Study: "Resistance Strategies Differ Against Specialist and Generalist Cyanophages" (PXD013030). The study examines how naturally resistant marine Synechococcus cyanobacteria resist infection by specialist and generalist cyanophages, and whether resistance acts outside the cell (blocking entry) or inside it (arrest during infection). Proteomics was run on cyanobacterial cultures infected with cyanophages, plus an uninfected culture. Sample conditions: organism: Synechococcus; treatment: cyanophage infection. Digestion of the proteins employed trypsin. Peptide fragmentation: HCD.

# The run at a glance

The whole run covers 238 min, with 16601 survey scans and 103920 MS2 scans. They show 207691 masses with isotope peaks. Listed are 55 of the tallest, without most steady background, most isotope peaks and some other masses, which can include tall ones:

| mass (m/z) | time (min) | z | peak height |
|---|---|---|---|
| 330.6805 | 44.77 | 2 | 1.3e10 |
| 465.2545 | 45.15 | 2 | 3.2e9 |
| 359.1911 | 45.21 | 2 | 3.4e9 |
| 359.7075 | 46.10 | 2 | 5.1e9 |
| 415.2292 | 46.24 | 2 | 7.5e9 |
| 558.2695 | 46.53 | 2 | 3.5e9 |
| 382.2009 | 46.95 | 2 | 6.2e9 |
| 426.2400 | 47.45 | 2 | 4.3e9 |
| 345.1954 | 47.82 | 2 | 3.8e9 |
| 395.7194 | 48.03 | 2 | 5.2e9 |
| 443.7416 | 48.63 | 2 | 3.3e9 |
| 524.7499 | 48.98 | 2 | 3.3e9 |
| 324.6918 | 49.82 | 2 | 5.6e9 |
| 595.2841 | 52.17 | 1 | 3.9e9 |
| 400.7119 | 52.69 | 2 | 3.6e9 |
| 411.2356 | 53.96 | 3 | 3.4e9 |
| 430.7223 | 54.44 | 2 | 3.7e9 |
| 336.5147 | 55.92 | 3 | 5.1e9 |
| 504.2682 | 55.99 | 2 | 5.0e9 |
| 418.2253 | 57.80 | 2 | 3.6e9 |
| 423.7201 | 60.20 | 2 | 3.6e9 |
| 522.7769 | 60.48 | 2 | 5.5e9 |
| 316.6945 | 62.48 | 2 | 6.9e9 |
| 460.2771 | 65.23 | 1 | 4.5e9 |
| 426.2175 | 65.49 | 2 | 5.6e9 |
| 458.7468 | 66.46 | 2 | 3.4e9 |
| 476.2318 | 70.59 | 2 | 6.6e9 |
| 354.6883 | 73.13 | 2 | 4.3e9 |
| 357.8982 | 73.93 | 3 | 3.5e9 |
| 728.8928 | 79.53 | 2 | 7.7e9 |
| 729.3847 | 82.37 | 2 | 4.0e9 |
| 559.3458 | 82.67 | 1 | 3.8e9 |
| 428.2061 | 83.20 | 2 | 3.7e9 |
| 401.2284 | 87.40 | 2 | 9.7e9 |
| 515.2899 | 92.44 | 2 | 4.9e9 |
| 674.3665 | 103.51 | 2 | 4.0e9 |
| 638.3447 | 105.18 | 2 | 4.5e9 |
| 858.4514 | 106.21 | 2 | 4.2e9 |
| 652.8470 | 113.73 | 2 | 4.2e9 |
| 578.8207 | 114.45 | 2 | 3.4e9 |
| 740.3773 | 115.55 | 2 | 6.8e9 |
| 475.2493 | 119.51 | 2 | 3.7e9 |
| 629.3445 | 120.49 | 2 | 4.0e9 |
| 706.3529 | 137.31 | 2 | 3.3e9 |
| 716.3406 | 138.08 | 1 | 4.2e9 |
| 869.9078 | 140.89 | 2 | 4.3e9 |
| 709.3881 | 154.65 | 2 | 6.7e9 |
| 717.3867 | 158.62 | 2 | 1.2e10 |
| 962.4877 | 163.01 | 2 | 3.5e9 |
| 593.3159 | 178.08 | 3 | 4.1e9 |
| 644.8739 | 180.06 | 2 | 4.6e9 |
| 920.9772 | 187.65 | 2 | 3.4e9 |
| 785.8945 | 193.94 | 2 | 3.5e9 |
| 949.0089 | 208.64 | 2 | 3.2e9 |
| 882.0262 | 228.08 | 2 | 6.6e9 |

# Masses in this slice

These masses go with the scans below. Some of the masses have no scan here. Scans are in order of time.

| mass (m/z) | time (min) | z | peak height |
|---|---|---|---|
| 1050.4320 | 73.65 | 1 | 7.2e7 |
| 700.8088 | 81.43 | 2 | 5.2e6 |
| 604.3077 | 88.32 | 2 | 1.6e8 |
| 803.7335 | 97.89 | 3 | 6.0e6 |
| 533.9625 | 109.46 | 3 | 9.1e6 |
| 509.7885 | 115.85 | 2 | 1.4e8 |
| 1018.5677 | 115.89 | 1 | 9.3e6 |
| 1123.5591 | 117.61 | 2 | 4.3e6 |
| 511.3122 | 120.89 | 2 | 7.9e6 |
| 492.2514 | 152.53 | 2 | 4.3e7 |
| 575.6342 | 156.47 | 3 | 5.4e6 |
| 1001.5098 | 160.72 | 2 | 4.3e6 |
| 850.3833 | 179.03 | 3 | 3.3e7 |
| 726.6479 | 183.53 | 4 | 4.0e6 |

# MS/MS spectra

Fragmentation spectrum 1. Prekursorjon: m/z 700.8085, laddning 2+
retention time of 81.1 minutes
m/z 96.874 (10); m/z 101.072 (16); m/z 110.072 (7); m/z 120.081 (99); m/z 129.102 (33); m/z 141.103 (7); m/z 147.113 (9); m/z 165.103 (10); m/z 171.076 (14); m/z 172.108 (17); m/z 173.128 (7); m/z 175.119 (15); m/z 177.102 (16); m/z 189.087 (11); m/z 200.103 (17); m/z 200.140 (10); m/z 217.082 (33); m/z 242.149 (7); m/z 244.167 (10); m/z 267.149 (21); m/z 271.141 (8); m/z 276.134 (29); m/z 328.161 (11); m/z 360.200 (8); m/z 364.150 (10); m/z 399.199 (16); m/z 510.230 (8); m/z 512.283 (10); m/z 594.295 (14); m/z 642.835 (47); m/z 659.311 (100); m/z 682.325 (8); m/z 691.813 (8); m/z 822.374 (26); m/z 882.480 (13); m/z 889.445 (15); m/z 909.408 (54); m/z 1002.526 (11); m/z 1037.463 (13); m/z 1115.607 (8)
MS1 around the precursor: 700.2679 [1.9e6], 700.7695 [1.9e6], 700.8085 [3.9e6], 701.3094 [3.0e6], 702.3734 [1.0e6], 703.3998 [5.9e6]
Peptide candidates:
* SEFQSYPSDNAR [0.99]
Fragment annotation:
m/z 96.874 (10) [none]; m/z 101.072 (16) [immonium Q]; m/z 110.072 (7) [none]; m/z 120.081 (99) [immonium F]; m/z 129.102 (33) [none]; m/z 141.103 (7) [none]; m/z 147.113 (9) [none]; m/z 165.103 (10) [none]; m/z 171.076 (14) [none]; m/z 172.108 (17) [none]; m/z 173.128 (7) [none]; m/z 175.119 (15) [y1]; m/z 177.102 (16) [none]; m/z 189.087 (11) [a2]; m/z 200.103 (17) [none]; m/z 200.140 (10) [none]; m/z 217.082 (33) [b2]; m/z 242.149 (7) [none]; m/z 244.167 (10) [none]; m/z 267.149 (21) [none]; m/z 271.141 (8) [none]; m/z 276.134 (29) [internal FQ]; m/z 328.161 (11) [none]; m/z 360.200 (8) [y3]; m/z 364.150 (10) [b3]; m/z 399.199 (16) [none]; m/z 510.230 (8) [y9-H2O^2]; m/z 512.283 (10) [none]; m/z 594.295 (14) [none]; m/z 642.835 (47) [none]; m/z 659.311 (100) [y6]; m/z 682.325 (8) [none]; m/z 691.813 (8) [none]; m/z 822.374 (26) [y7]; m/z 882.480 (13) [none]; m/z 889.445 (15) [none]; m/z 909.408 (54) [y8]; m/z 1002.526 (11) [none]; m/z 1037.463 (13) [y9]; m/z 1115.607 (8) [none]

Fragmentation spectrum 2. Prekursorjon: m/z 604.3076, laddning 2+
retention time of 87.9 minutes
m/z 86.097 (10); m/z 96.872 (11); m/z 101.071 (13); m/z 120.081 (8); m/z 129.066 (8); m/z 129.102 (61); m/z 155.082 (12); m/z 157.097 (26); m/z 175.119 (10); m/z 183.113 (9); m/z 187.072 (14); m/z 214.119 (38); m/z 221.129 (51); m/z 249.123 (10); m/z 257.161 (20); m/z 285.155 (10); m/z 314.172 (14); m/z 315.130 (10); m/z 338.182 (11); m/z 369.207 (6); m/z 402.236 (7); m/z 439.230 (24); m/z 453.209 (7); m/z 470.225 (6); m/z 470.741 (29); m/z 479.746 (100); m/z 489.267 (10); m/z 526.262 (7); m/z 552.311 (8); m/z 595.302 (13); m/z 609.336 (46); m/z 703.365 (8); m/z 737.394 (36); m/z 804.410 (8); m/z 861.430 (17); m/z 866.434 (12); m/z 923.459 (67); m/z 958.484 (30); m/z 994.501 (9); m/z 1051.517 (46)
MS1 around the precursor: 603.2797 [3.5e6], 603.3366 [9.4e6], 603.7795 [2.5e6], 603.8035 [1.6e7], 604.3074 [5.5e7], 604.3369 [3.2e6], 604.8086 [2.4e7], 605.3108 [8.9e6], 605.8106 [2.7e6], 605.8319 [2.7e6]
Peptide candidates:
* GVGAGEQGLTYR [0.99]
Fragment annotation:
m/z 86.097 (10) [immonium L/I]; m/z 96.872 (11) [none]; m/z 101.071 (13) [immonium Q]; m/z 120.081 (8) [none]; m/z 129.066 (8) [internal GA]; m/z 129.102 (61) [a2]; m/z 155.082 (12) [none]; m/z 157.097 (26) [b2]; m/z 175.119 (10) [y1]; m/z 183.113 (9) [none]; m/z 187.072 (14) [internal GE]; m/z 214.119 (38) [b3]; m/z 221.129 (51) [none]; m/z 249.123 (10) [none]; m/z 257.161 (20) [a4]; m/z 285.155 (10) [b4]; m/z 314.172 (14) [none]; m/z 315.130 (10) [internal GEQ]; m/z 338.182 (11) [y2]; m/z 369.207 (6) [none]; m/z 402.236 (7) [none]; m/z 439.230 (24) [y3]; m/z 453.209 (7) [b6-H2O]; m/z 470.225 (6) [none]; m/z 470.741 (29) [none]; m/z 479.746 (100) [none]; m/z 489.267 (10) [none]; m/z 526.262 (7) [y10^2]; m/z 552.311 (8) [y4]; m/z 595.302 (13) [precursor-H2O^2]; m/z 609.336 (46) [y5]; m/z 703.365 (8) [none]; m/z 737.394 (36) [y6]; m/z 804.410 (8) [none]; m/z 861.430 (17) [none]; m/z 866.434 (12) [y7]; m/z 923.459 (67) [y8]; m/z 958.484 (30) [none]; m/z 994.501 (9) [y9]; m/z 1051.517 (46) [y10]

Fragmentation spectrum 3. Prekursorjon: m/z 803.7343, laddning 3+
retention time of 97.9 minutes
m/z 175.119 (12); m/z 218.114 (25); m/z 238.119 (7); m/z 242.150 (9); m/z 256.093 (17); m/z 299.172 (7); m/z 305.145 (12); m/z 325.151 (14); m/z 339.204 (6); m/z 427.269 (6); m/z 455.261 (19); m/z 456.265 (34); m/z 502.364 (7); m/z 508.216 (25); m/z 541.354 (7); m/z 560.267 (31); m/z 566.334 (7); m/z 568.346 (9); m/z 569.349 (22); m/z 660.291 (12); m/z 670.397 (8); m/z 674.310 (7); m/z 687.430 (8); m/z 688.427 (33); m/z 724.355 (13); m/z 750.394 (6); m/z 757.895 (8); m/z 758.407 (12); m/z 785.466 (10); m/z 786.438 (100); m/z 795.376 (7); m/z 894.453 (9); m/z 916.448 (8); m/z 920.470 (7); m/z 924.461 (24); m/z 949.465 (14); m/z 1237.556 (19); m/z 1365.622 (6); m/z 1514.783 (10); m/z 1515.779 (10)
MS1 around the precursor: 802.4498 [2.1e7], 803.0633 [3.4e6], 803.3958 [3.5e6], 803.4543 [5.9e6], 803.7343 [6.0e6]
Peptide candidates: none found

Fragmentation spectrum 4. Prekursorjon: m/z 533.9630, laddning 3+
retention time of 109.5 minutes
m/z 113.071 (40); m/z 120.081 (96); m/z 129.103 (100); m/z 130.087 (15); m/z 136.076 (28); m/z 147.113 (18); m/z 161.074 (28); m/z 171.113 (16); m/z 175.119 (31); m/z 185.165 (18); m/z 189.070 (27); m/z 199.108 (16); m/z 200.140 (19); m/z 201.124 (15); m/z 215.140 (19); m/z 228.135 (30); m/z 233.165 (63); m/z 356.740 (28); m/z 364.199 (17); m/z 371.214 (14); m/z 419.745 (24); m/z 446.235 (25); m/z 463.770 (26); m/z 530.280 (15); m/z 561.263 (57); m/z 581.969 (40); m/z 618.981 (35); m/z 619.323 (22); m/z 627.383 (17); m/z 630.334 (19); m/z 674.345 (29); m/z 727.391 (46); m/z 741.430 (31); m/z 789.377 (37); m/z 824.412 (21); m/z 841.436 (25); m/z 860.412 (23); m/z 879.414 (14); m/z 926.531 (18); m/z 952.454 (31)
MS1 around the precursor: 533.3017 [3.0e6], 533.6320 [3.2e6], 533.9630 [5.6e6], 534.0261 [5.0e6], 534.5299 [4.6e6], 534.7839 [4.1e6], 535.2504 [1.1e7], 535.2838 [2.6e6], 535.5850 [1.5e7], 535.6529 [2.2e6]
Peptide candidates:
* KLK[+57.0215]EALADLDEAAR [0.50]
* KLKE[+57.0215]ALADLDEAAR [0.15]
* something unlisted [0.35]
These differ only in where the modification sits.
Fragment annotation for the leading candidate:
m/z 113.071 (40) [none]; m/z 120.081 (96) [none]; m/z 129.103 (100) [none]; m/z 130.087 (15) [none]; m/z 136.076 (28) [none]; m/z 147.113 (18) [none]; m/z 161.074 (28) [none]; m/z 171.113 (16) [none]; m/z 175.119 (31) [y1]; m/z 185.165 (18) [none]; m/z 189.070 (27) [none]; m/z 199.108 (16) [none]; m/z 200.140 (19) [none]; m/z 201.124 (15) [none]; m/z 215.140 (19) [none]; m/z 228.135 (30) [none]; m/z 233.165 (63) [none]; m/z 356.740 (28) [none]; m/z 364.199 (17) [none]; m/z 371.214 (14) [none]; m/z 419.745 (24) [none]; m/z 446.235 (25) [y4]; m/z 463.770 (26) [b8^2]; m/z 530.280 (15) [none]; m/z 561.263 (57) [y5]; m/z 581.969 (40) [none]; m/z 618.981 (35) [none]; m/z 619.323 (22) [none]; m/z 627.383 (17) [b5]; m/z 630.334 (19) [none]; m/z 674.345 (29) [y6]; m/z 727.391 (46) [y13-H2O^2]; m/z 741.430 (31) [none]; m/z 789.377 (37) [y7]; m/z 824.412 (21) [none]; m/z 841.436 (25) [none]; m/z 860.412 (23) [y8]; m/z 879.414 (14) [none]; m/z 926.531 (18) [b8]; m/z 952.454 (31) [none]

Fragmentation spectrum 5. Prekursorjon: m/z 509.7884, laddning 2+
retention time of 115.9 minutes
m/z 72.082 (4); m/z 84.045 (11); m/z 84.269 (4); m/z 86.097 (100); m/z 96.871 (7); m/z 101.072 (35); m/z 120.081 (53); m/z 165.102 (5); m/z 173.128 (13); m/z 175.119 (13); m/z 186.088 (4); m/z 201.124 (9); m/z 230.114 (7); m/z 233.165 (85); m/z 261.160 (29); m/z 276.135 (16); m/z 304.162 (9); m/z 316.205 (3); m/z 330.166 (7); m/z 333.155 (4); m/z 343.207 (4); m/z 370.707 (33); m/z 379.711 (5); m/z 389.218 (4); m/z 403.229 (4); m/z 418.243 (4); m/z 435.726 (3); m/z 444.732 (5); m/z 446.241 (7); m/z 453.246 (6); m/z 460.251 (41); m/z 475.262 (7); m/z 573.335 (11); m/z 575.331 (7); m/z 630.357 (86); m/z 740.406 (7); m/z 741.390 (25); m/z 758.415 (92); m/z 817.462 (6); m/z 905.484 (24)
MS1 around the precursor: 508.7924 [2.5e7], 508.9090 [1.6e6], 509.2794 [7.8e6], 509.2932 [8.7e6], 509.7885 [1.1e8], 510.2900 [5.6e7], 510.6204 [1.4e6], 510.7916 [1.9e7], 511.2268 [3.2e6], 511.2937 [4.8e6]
Peptide candidates:
* IFQGIGVER [0.99]
Fragment annotation:
m/z 72.082 (4) [immonium V]; m/z 84.045 (11) [immonium E-H2O]; m/z 84.269 (4) [none]; m/z 86.097 (100) [immonium L/I]; m/z 96.871 (7) [none]; m/z 101.072 (35) [immonium Q]; m/z 120.081 (53) [immonium F]; m/z 165.102 (5) [none]; m/z 173.128 (13) [none]; m/z 175.119 (13) [y1]; m/z 186.088 (4) [internal QG]; m/z 201.124 (9) [none]; m/z 230.114 (7) [none]; m/z 233.165 (85) [a2]; m/z 261.160 (29) [b2]; m/z 276.135 (16) [internal FQ]; m/z 304.162 (9) [y2]; m/z 316.205 (3) [none]; m/z 330.166 (7) [none]; m/z 333.155 (4) [internal FQG]; m/z 343.207 (4) [none]; m/z 370.707 (33) [y7-H2O^2]; m/z 379.711 (5) [y7^2]; m/z 389.218 (4) [b3]; m/z 403.229 (4) [y3]; m/z 418.243 (4) [a4]; m/z 435.726 (3) [none]; m/z 444.732 (5) [y8-NH3^2]; m/z 446.241 (7) [b4]; m/z 453.246 (6) [y8^2]; m/z 460.251 (41) [y4]; m/z 475.262 (7) [none]; m/z 573.335 (11) [y5]; m/z 575.331 (7) [none]; m/z 630.357 (86) [y6]; m/z 740.406 (7) [y7-H2O]; m/z 741.390 (25) [y7-NH3]; m/z 758.415 (92) [y7]; m/z 817.462 (6) [none]; m/z 905.484 (24) [y8]

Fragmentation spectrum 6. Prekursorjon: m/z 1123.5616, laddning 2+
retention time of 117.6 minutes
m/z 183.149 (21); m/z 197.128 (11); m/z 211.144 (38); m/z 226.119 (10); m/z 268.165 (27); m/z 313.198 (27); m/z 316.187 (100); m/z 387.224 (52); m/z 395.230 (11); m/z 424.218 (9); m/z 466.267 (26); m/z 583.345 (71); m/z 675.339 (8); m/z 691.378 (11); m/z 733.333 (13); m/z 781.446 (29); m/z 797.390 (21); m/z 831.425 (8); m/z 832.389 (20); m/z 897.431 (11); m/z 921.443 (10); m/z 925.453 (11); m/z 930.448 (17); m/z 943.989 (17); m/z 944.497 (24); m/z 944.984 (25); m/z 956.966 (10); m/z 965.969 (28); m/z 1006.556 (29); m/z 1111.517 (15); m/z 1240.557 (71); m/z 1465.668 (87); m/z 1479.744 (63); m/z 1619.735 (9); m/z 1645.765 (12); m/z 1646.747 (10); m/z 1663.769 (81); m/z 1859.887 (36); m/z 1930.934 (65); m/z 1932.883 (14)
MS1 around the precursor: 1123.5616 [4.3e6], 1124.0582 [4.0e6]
Peptide candidates:
* RGVPQSGDGAGEEPQPTPVAPLS [0.90]
Fragment annotation:
m/z 183.149 (21) [internal PL-CO]; m/z 197.128 (11) [internal VP]; m/z 211.144 (38) [internal PL]; m/z 226.119 (10) [internal PQ]; m/z 268.165 (27) [internal PVA]; m/z 313.198 (27) [b3]; m/z 316.187 (100) [y3]; m/z 387.224 (52) [y4]; m/z 395.230 (11) [internal PTPV]; m/z 424.218 (9) [internal PQPT]; m/z 466.267 (26) [internal PTPVA]; m/z 583.345 (71) [y6]; m/z 675.339 (8) [none]; m/z 691.378 (11) [none]; m/z 733.333 (13) [b15^2]; m/z 781.446 (29) [y8]; m/z 797.390 (21) [b8]; m/z 831.425 (8) [none]; m/z 832.389 (20) [b17^2]; m/z 897.431 (11) [none]; m/z 921.443 (10) [b19-H2O^2]; m/z 925.453 (11) [b10]; m/z 930.448 (17) [b19^2]; m/z 943.989 (17) [none]; m/z 944.497 (24) [none]; m/z 944.984 (25) [none]; m/z 956.966 (10) [b20-H2O^2]; m/z 965.969 (28) [b20^2]; m/z 1006.556 (29) [y10]; m/z 1111.517 (15) [b12]; m/z 1240.557 (71) [b13]; m/z 1465.668 (87) [b15]; m/z 1479.744 (63) [none]; m/z 1619.735 (9) [none]; m/z 1645.765 (12) [b17-H2O]; m/z 1646.747 (10) [b17-NH3]; m/z 1663.769 (81) [b17]; m/z 1859.887 (36) [b19]; m/z 1930.934 (65) [b20]; m/z 1932.883 (14) [none]

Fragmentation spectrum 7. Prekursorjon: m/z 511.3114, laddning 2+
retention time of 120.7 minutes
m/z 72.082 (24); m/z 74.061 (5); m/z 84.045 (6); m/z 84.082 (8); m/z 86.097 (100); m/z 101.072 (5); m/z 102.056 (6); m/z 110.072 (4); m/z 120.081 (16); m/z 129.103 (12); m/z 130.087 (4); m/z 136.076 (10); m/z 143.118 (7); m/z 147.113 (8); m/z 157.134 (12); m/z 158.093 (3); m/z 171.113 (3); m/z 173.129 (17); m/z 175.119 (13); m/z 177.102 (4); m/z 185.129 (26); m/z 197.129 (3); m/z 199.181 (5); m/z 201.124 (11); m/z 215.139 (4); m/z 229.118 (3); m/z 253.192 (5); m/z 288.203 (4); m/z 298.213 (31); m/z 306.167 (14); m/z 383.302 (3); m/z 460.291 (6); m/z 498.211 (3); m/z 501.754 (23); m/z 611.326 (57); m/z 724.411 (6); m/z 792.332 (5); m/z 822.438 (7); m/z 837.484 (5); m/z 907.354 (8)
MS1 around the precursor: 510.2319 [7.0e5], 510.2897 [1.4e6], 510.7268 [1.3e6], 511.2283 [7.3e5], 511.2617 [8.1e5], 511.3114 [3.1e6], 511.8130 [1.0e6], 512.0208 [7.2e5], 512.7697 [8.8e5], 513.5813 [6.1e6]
Peptide candidates:
* LALLPAGNPR [0.65]
* something unlisted [0.35]
Fragment annotation:
m/z 72.082 (24) [none]; m/z 74.061 (5) [none]; m/z 84.045 (6) [none]; m/z 84.082 (8) [none]; m/z 86.097 (100) [immonium L/I]; m/z 101.072 (5) [none]; m/z 102.056 (6) [none]; m/z 110.072 (4) [none]; m/z 120.081 (16) [none]; m/z 129.103 (12) [none]; m/z 130.087 (4) [none]; m/z 136.076 (10) [none]; m/z 143.118 (7) [none]; m/z 147.113 (8) [none]; m/z 157.134 (12) [a2]; m/z 158.093 (3) [y1-NH3]; m/z 171.113 (3) [none]; m/z 173.129 (17) [none]; m/z 175.119 (13) [y1]; m/z 177.102 (4) [none]; m/z 185.129 (26) [b2]; m/z 197.129 (3) [none]; m/z 199.181 (5) [none]; m/z 201.124 (11) [none]; m/z 215.139 (4) [none]; m/z 229.118 (3) [none]; m/z 253.192 (5) [none]; m/z 288.203 (4) [none]; m/z 298.213 (31) [b3]; m/z 306.167 (14) [y6^2]; m/z 383.302 (3) [none]; m/z 460.291 (6) [none]; m/z 498.211 (3) [none]; m/z 501.754 (23) [none]; m/z 611.326 (57) [y6]; m/z 724.411 (6) [y7]; m/z 792.332 (5) [none]; m/z 822.438 (7) [none]; m/z 837.484 (5) [none]; m/z 907.354 (8) [none]

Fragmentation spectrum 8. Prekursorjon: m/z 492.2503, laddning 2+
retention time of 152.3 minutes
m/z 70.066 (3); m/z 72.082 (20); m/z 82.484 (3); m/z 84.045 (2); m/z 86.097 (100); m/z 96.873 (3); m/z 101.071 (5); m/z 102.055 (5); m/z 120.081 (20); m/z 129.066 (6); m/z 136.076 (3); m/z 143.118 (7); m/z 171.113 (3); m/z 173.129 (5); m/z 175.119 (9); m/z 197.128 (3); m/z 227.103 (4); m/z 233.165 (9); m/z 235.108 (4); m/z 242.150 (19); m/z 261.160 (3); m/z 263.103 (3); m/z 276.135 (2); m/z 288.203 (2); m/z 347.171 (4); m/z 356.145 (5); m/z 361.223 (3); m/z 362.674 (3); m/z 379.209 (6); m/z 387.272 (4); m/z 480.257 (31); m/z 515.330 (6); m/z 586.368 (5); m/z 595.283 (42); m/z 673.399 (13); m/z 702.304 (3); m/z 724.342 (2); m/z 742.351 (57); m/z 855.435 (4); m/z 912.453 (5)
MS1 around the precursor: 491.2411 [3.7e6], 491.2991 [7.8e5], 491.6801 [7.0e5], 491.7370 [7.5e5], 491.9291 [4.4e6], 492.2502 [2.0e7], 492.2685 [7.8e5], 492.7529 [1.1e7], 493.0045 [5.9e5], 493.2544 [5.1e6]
Peptide candidates:
* AGLFDTGFR [0.99]
Fragment annotation:
m/z 70.066 (3) [none]; m/z 72.082 (20) [none]; m/z 82.484 (3) [none]; m/z 84.045 (2) [none]; m/z 86.097 (100) [immonium L/I]; m/z 96.873 (3) [none]; m/z 101.071 (5) [a2]; m/z 102.055 (5) [none]; m/z 120.081 (20) [immonium F]; m/z 129.066 (6) [b2]; m/z 136.076 (3) [none]; m/z 143.118 (7) [internal GL-CO]; m/z 171.113 (3) [internal GL]; m/z 173.129 (5) [none]; m/z 175.119 (9) [y1]; m/z 197.128 (3) [none]; m/z 227.103 (4) [none]; m/z 233.165 (9) [internal LF-CO]; m/z 235.108 (4) [internal FD-CO]; m/z 242.150 (19) [b3]; m/z 261.160 (3) [internal LF]; m/z 263.103 (3) [internal FD]; m/z 276.135 (2) [none]; m/z 288.203 (2) [none]; m/z 347.171 (4) [none]; m/z 356.145 (5) [none]; m/z 361.223 (3) [none]; m/z 362.674 (3) [y6-H2O^2]; m/z 379.209 (6) [y3]; m/z 387.272 (4) [none]; m/z 480.257 (31) [y4]; m/z 515.330 (6) [none]; m/z 586.368 (5) [none]; m/z 595.283 (42) [y5]; m/z 673.399 (13) [none]; m/z 702.304 (3) [none]; m/z 724.342 (2) [y6-H2O]; m/z 742.351 (57) [y6]; m/z 855.435 (4) [y7]; m/z 912.453 (5) [y8]
Likely co-fragmented peptide: QFAPEEVSAQVLR (3+), giving 276.135 -> b2, 288.203 -> y2, 347.171 -> b3, 387.272 -> y3, 515.330 -> y4, 586.368 -> y5, 673.399 -> y6

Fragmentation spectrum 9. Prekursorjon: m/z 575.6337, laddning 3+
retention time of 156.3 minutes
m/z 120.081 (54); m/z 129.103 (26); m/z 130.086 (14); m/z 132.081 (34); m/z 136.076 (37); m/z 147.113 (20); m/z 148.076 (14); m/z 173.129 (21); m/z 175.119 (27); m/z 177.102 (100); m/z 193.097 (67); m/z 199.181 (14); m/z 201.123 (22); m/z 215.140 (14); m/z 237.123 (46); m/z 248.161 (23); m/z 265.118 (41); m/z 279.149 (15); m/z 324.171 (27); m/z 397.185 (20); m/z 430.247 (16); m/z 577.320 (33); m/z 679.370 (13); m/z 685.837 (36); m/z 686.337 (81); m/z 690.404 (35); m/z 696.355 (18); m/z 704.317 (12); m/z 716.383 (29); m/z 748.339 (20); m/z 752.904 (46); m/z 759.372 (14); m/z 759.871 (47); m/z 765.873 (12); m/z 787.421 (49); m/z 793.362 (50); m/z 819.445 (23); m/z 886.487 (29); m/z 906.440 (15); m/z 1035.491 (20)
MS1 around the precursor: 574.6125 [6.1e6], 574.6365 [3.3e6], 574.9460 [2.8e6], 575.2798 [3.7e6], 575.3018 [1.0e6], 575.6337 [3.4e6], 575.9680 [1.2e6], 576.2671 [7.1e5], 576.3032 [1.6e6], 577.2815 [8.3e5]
Peptide candidates:
* [+57.0215]-YFRPGDIELSEITK [0.80]
* something unlisted [0.20]
Fragment annotation:
m/z 120.081 (54) [immonium F]; m/z 129.103 (26) [y1-H2O]; m/z 130.086 (14) [y1-NH3]; m/z 132.081 (34) [none]; m/z 136.076 (37) [immonium Y]; m/z 147.113 (20) [y1]; m/z 148.076 (14) [none]; m/z 173.129 (21) [none]; m/z 175.119 (27) [none]; m/z 177.102 (100) [none]; m/z 193.097 (67) [a1]; m/z 199.181 (14) [none]; m/z 201.123 (22) [none]; m/z 215.140 (14) [none]; m/z 237.123 (46) [none]; m/z 248.161 (23) [y2]; m/z 265.118 (41) [none]; m/z 279.149 (15) [none]; m/z 324.171 (27) [none]; m/z 397.185 (20) [b6^2]; m/z 430.247 (16) [none]; m/z 577.320 (33) [y5]; m/z 679.370 (13) [y12^2]; m/z 685.837 (36) [none]; m/z 686.337 (81) [none]; m/z 690.404 (35) [y6]; m/z 696.355 (18) [none]; m/z 704.317 (12) [none]; m/z 716.383 (29) [none]; m/z 748.339 (20) [none]; m/z 752.904 (46) [y13^2]; m/z 759.372 (14) [none]; m/z 759.871 (47) [none]; m/z 765.873 (12) [none]; m/z 787.421 (49) [none]; m/z 793.362 (50) [b6]; m/z 819.445 (23) [y7]; m/z 886.487 (29) [none]; m/z 906.440 (15) [b7]; m/z 1035.491 (20) [b8]

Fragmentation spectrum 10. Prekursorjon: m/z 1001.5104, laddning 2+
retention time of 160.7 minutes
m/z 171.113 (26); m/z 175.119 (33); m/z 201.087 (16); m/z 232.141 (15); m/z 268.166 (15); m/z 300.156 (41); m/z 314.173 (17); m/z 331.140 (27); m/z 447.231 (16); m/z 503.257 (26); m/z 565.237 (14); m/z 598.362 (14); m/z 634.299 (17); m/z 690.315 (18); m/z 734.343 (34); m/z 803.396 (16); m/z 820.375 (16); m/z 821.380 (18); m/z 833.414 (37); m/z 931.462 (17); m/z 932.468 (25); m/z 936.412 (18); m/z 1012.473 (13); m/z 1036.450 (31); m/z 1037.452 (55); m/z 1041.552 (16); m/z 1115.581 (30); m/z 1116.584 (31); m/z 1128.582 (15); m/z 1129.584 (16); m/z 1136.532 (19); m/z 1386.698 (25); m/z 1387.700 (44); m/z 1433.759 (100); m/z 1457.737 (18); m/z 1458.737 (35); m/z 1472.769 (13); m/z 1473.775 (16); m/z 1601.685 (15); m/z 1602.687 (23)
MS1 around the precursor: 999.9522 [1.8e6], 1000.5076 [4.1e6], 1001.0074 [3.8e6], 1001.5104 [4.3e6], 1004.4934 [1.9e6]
Peptide candidates:
* VSVEQAN[+0.9840]GVLAQIQDAGSGR selected as M+2 [0.85]
* something unlisted [0.15]
Fragment annotation:
m/z 171.113 (26) [none]; m/z 175.119 (33) [y1]; m/z 201.087 (16) [none]; m/z 232.141 (15) [y2]; m/z 268.166 (15) [b3-H2O]; m/z 300.156 (41) [none]; m/z 314.173 (17) [none]; m/z 331.140 (27) [none]; m/z 447.231 (16) [y5]; m/z 503.257 (26) [none]; m/z 565.237 (14) [none]; m/z 598.362 (14) [none]; m/z 634.299 (17) [none]; m/z 690.315 (18) [y7]; m/z 734.343 (34) [none]; m/z 803.396 (16) [y8]; m/z 820.375 (16) [none]; m/z 821.380 (18) [none]; m/z 833.414 (37) [none]; m/z 931.462 (17) [y9]; m/z 932.468 (25) [y9 iso1]; m/z 936.412 (18) [none]; m/z 1012.473 (13) [none]; m/z 1036.450 (31) [none]; m/z 1037.452 (55) [none]; m/z 1041.552 (16) [none]; m/z 1115.581 (30) [y11]; m/z 1116.584 (31) [y11 iso1]; m/z 1128.582 (15) [none]; m/z 1129.584 (16) [none]; m/z 1136.532 (19) [none]; m/z 1386.698 (25) [y14]; m/z 1387.700 (44) [y14 iso1]; m/z 1433.759 (100) [none]; m/z 1457.737 (18) [y15]; m/z 1458.737 (35) [y15 iso1]; m/z 1472.769 (13) [none]; m/z 1473.775 (16) [none]; m/z 1601.685 (15) [none]; m/z 1602.687 (23) [none]

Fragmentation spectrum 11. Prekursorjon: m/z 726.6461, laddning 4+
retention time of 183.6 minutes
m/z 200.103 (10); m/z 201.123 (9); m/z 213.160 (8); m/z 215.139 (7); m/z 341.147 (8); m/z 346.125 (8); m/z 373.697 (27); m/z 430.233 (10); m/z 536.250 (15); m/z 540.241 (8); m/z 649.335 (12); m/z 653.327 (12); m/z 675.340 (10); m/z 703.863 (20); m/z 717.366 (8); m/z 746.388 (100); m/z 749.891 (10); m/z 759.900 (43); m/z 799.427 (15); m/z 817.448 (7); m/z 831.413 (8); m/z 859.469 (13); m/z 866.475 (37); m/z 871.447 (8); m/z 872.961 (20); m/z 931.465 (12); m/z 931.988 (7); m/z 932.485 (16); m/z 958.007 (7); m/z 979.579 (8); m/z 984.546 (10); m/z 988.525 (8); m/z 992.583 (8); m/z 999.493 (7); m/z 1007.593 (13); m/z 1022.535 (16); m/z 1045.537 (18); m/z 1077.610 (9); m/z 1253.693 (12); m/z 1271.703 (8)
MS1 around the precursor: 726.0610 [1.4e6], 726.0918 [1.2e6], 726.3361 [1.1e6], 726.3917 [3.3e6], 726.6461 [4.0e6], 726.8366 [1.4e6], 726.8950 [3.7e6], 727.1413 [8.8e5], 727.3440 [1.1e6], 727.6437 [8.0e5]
Peptide candidates:
* LVNKETGEIKEQEVFIGELPLMTER selected as M+1 [0.90]
Fragment annotation:
m/z 200.103 (10) [none]; m/z 201.123 (9) [none]; m/z 213.160 (8) [b2]; m/z 215.139 (7) [none]; m/z 341.147 (8) [none]; m/z 346.125 (8) [none]; m/z 373.697 (27) [y6^2]; m/z 430.233 (10) [none]; m/z 536.250 (15) [y4]; m/z 540.241 (8) [none]; m/z 649.335 (12) [y5]; m/z 653.327 (12) [none]; m/z 675.340 (10) [none]; m/z 703.863 (20) [none]; m/z 717.366 (8) [none]; m/z 746.388 (100) [y6]; m/z 749.891 (10) [b13^2]; m/z 759.900 (43) [none]; m/z 799.427 (15) [b14^2]; m/z 817.448 (7) [none]; m/z 831.413 (8) [none]; m/z 859.469 (13) [y7]; m/z 866.475 (37) [none]; m/z 871.447 (8) [b8]; m/z 872.961 (20) [b15^2]; m/z 931.465 (12) [none]; m/z 931.988 (7) [none]; m/z 932.485 (16) [none]; m/z 958.007 (7) [b17^2]; m/z 979.579 (8) [none]; m/z 984.546 (10) [b9]; m/z 988.525 (8) [none]; m/z 992.583 (8) [none]; m/z 999.493 (7) [none]; m/z 1007.593 (13) [none]; m/z 1022.535 (16) [b18^2]; m/z 1045.537 (18) [y9]; m/z 1077.610 (9) [none]; m/z 1253.693 (12) [none]; m/z 1271.703 (8) [none]

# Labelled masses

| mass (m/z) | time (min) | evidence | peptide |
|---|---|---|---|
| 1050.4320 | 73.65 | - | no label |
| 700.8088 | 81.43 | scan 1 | SEFQSYPSDNAR |
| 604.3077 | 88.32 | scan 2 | GVGAGEQGLTYR |
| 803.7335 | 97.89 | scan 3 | no label |
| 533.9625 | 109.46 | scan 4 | KLK[+57.0215]EALADLDEAAR (uncertain) |
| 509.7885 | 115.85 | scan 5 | IFQGIGVER |
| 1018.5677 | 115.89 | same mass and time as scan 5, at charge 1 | IFQGIGVER |
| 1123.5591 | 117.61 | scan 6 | RGVPQSGDGAGEEPQPTPVAPLS |
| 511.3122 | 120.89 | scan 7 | LALLPAGNPR (uncertain) |
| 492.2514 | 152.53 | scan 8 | AGLFDTGFR |
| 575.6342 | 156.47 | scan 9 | [+57.0215]-YFRPGDIELSEITK (uncertain) |
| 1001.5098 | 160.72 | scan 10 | VSVEQAN[+0.9840]GVLAQIQDAGSGR selected as M+2 |
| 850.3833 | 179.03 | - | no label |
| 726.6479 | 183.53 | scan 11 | LVNKETGEIKEQEVFIGELPLMTER selected as M+1 |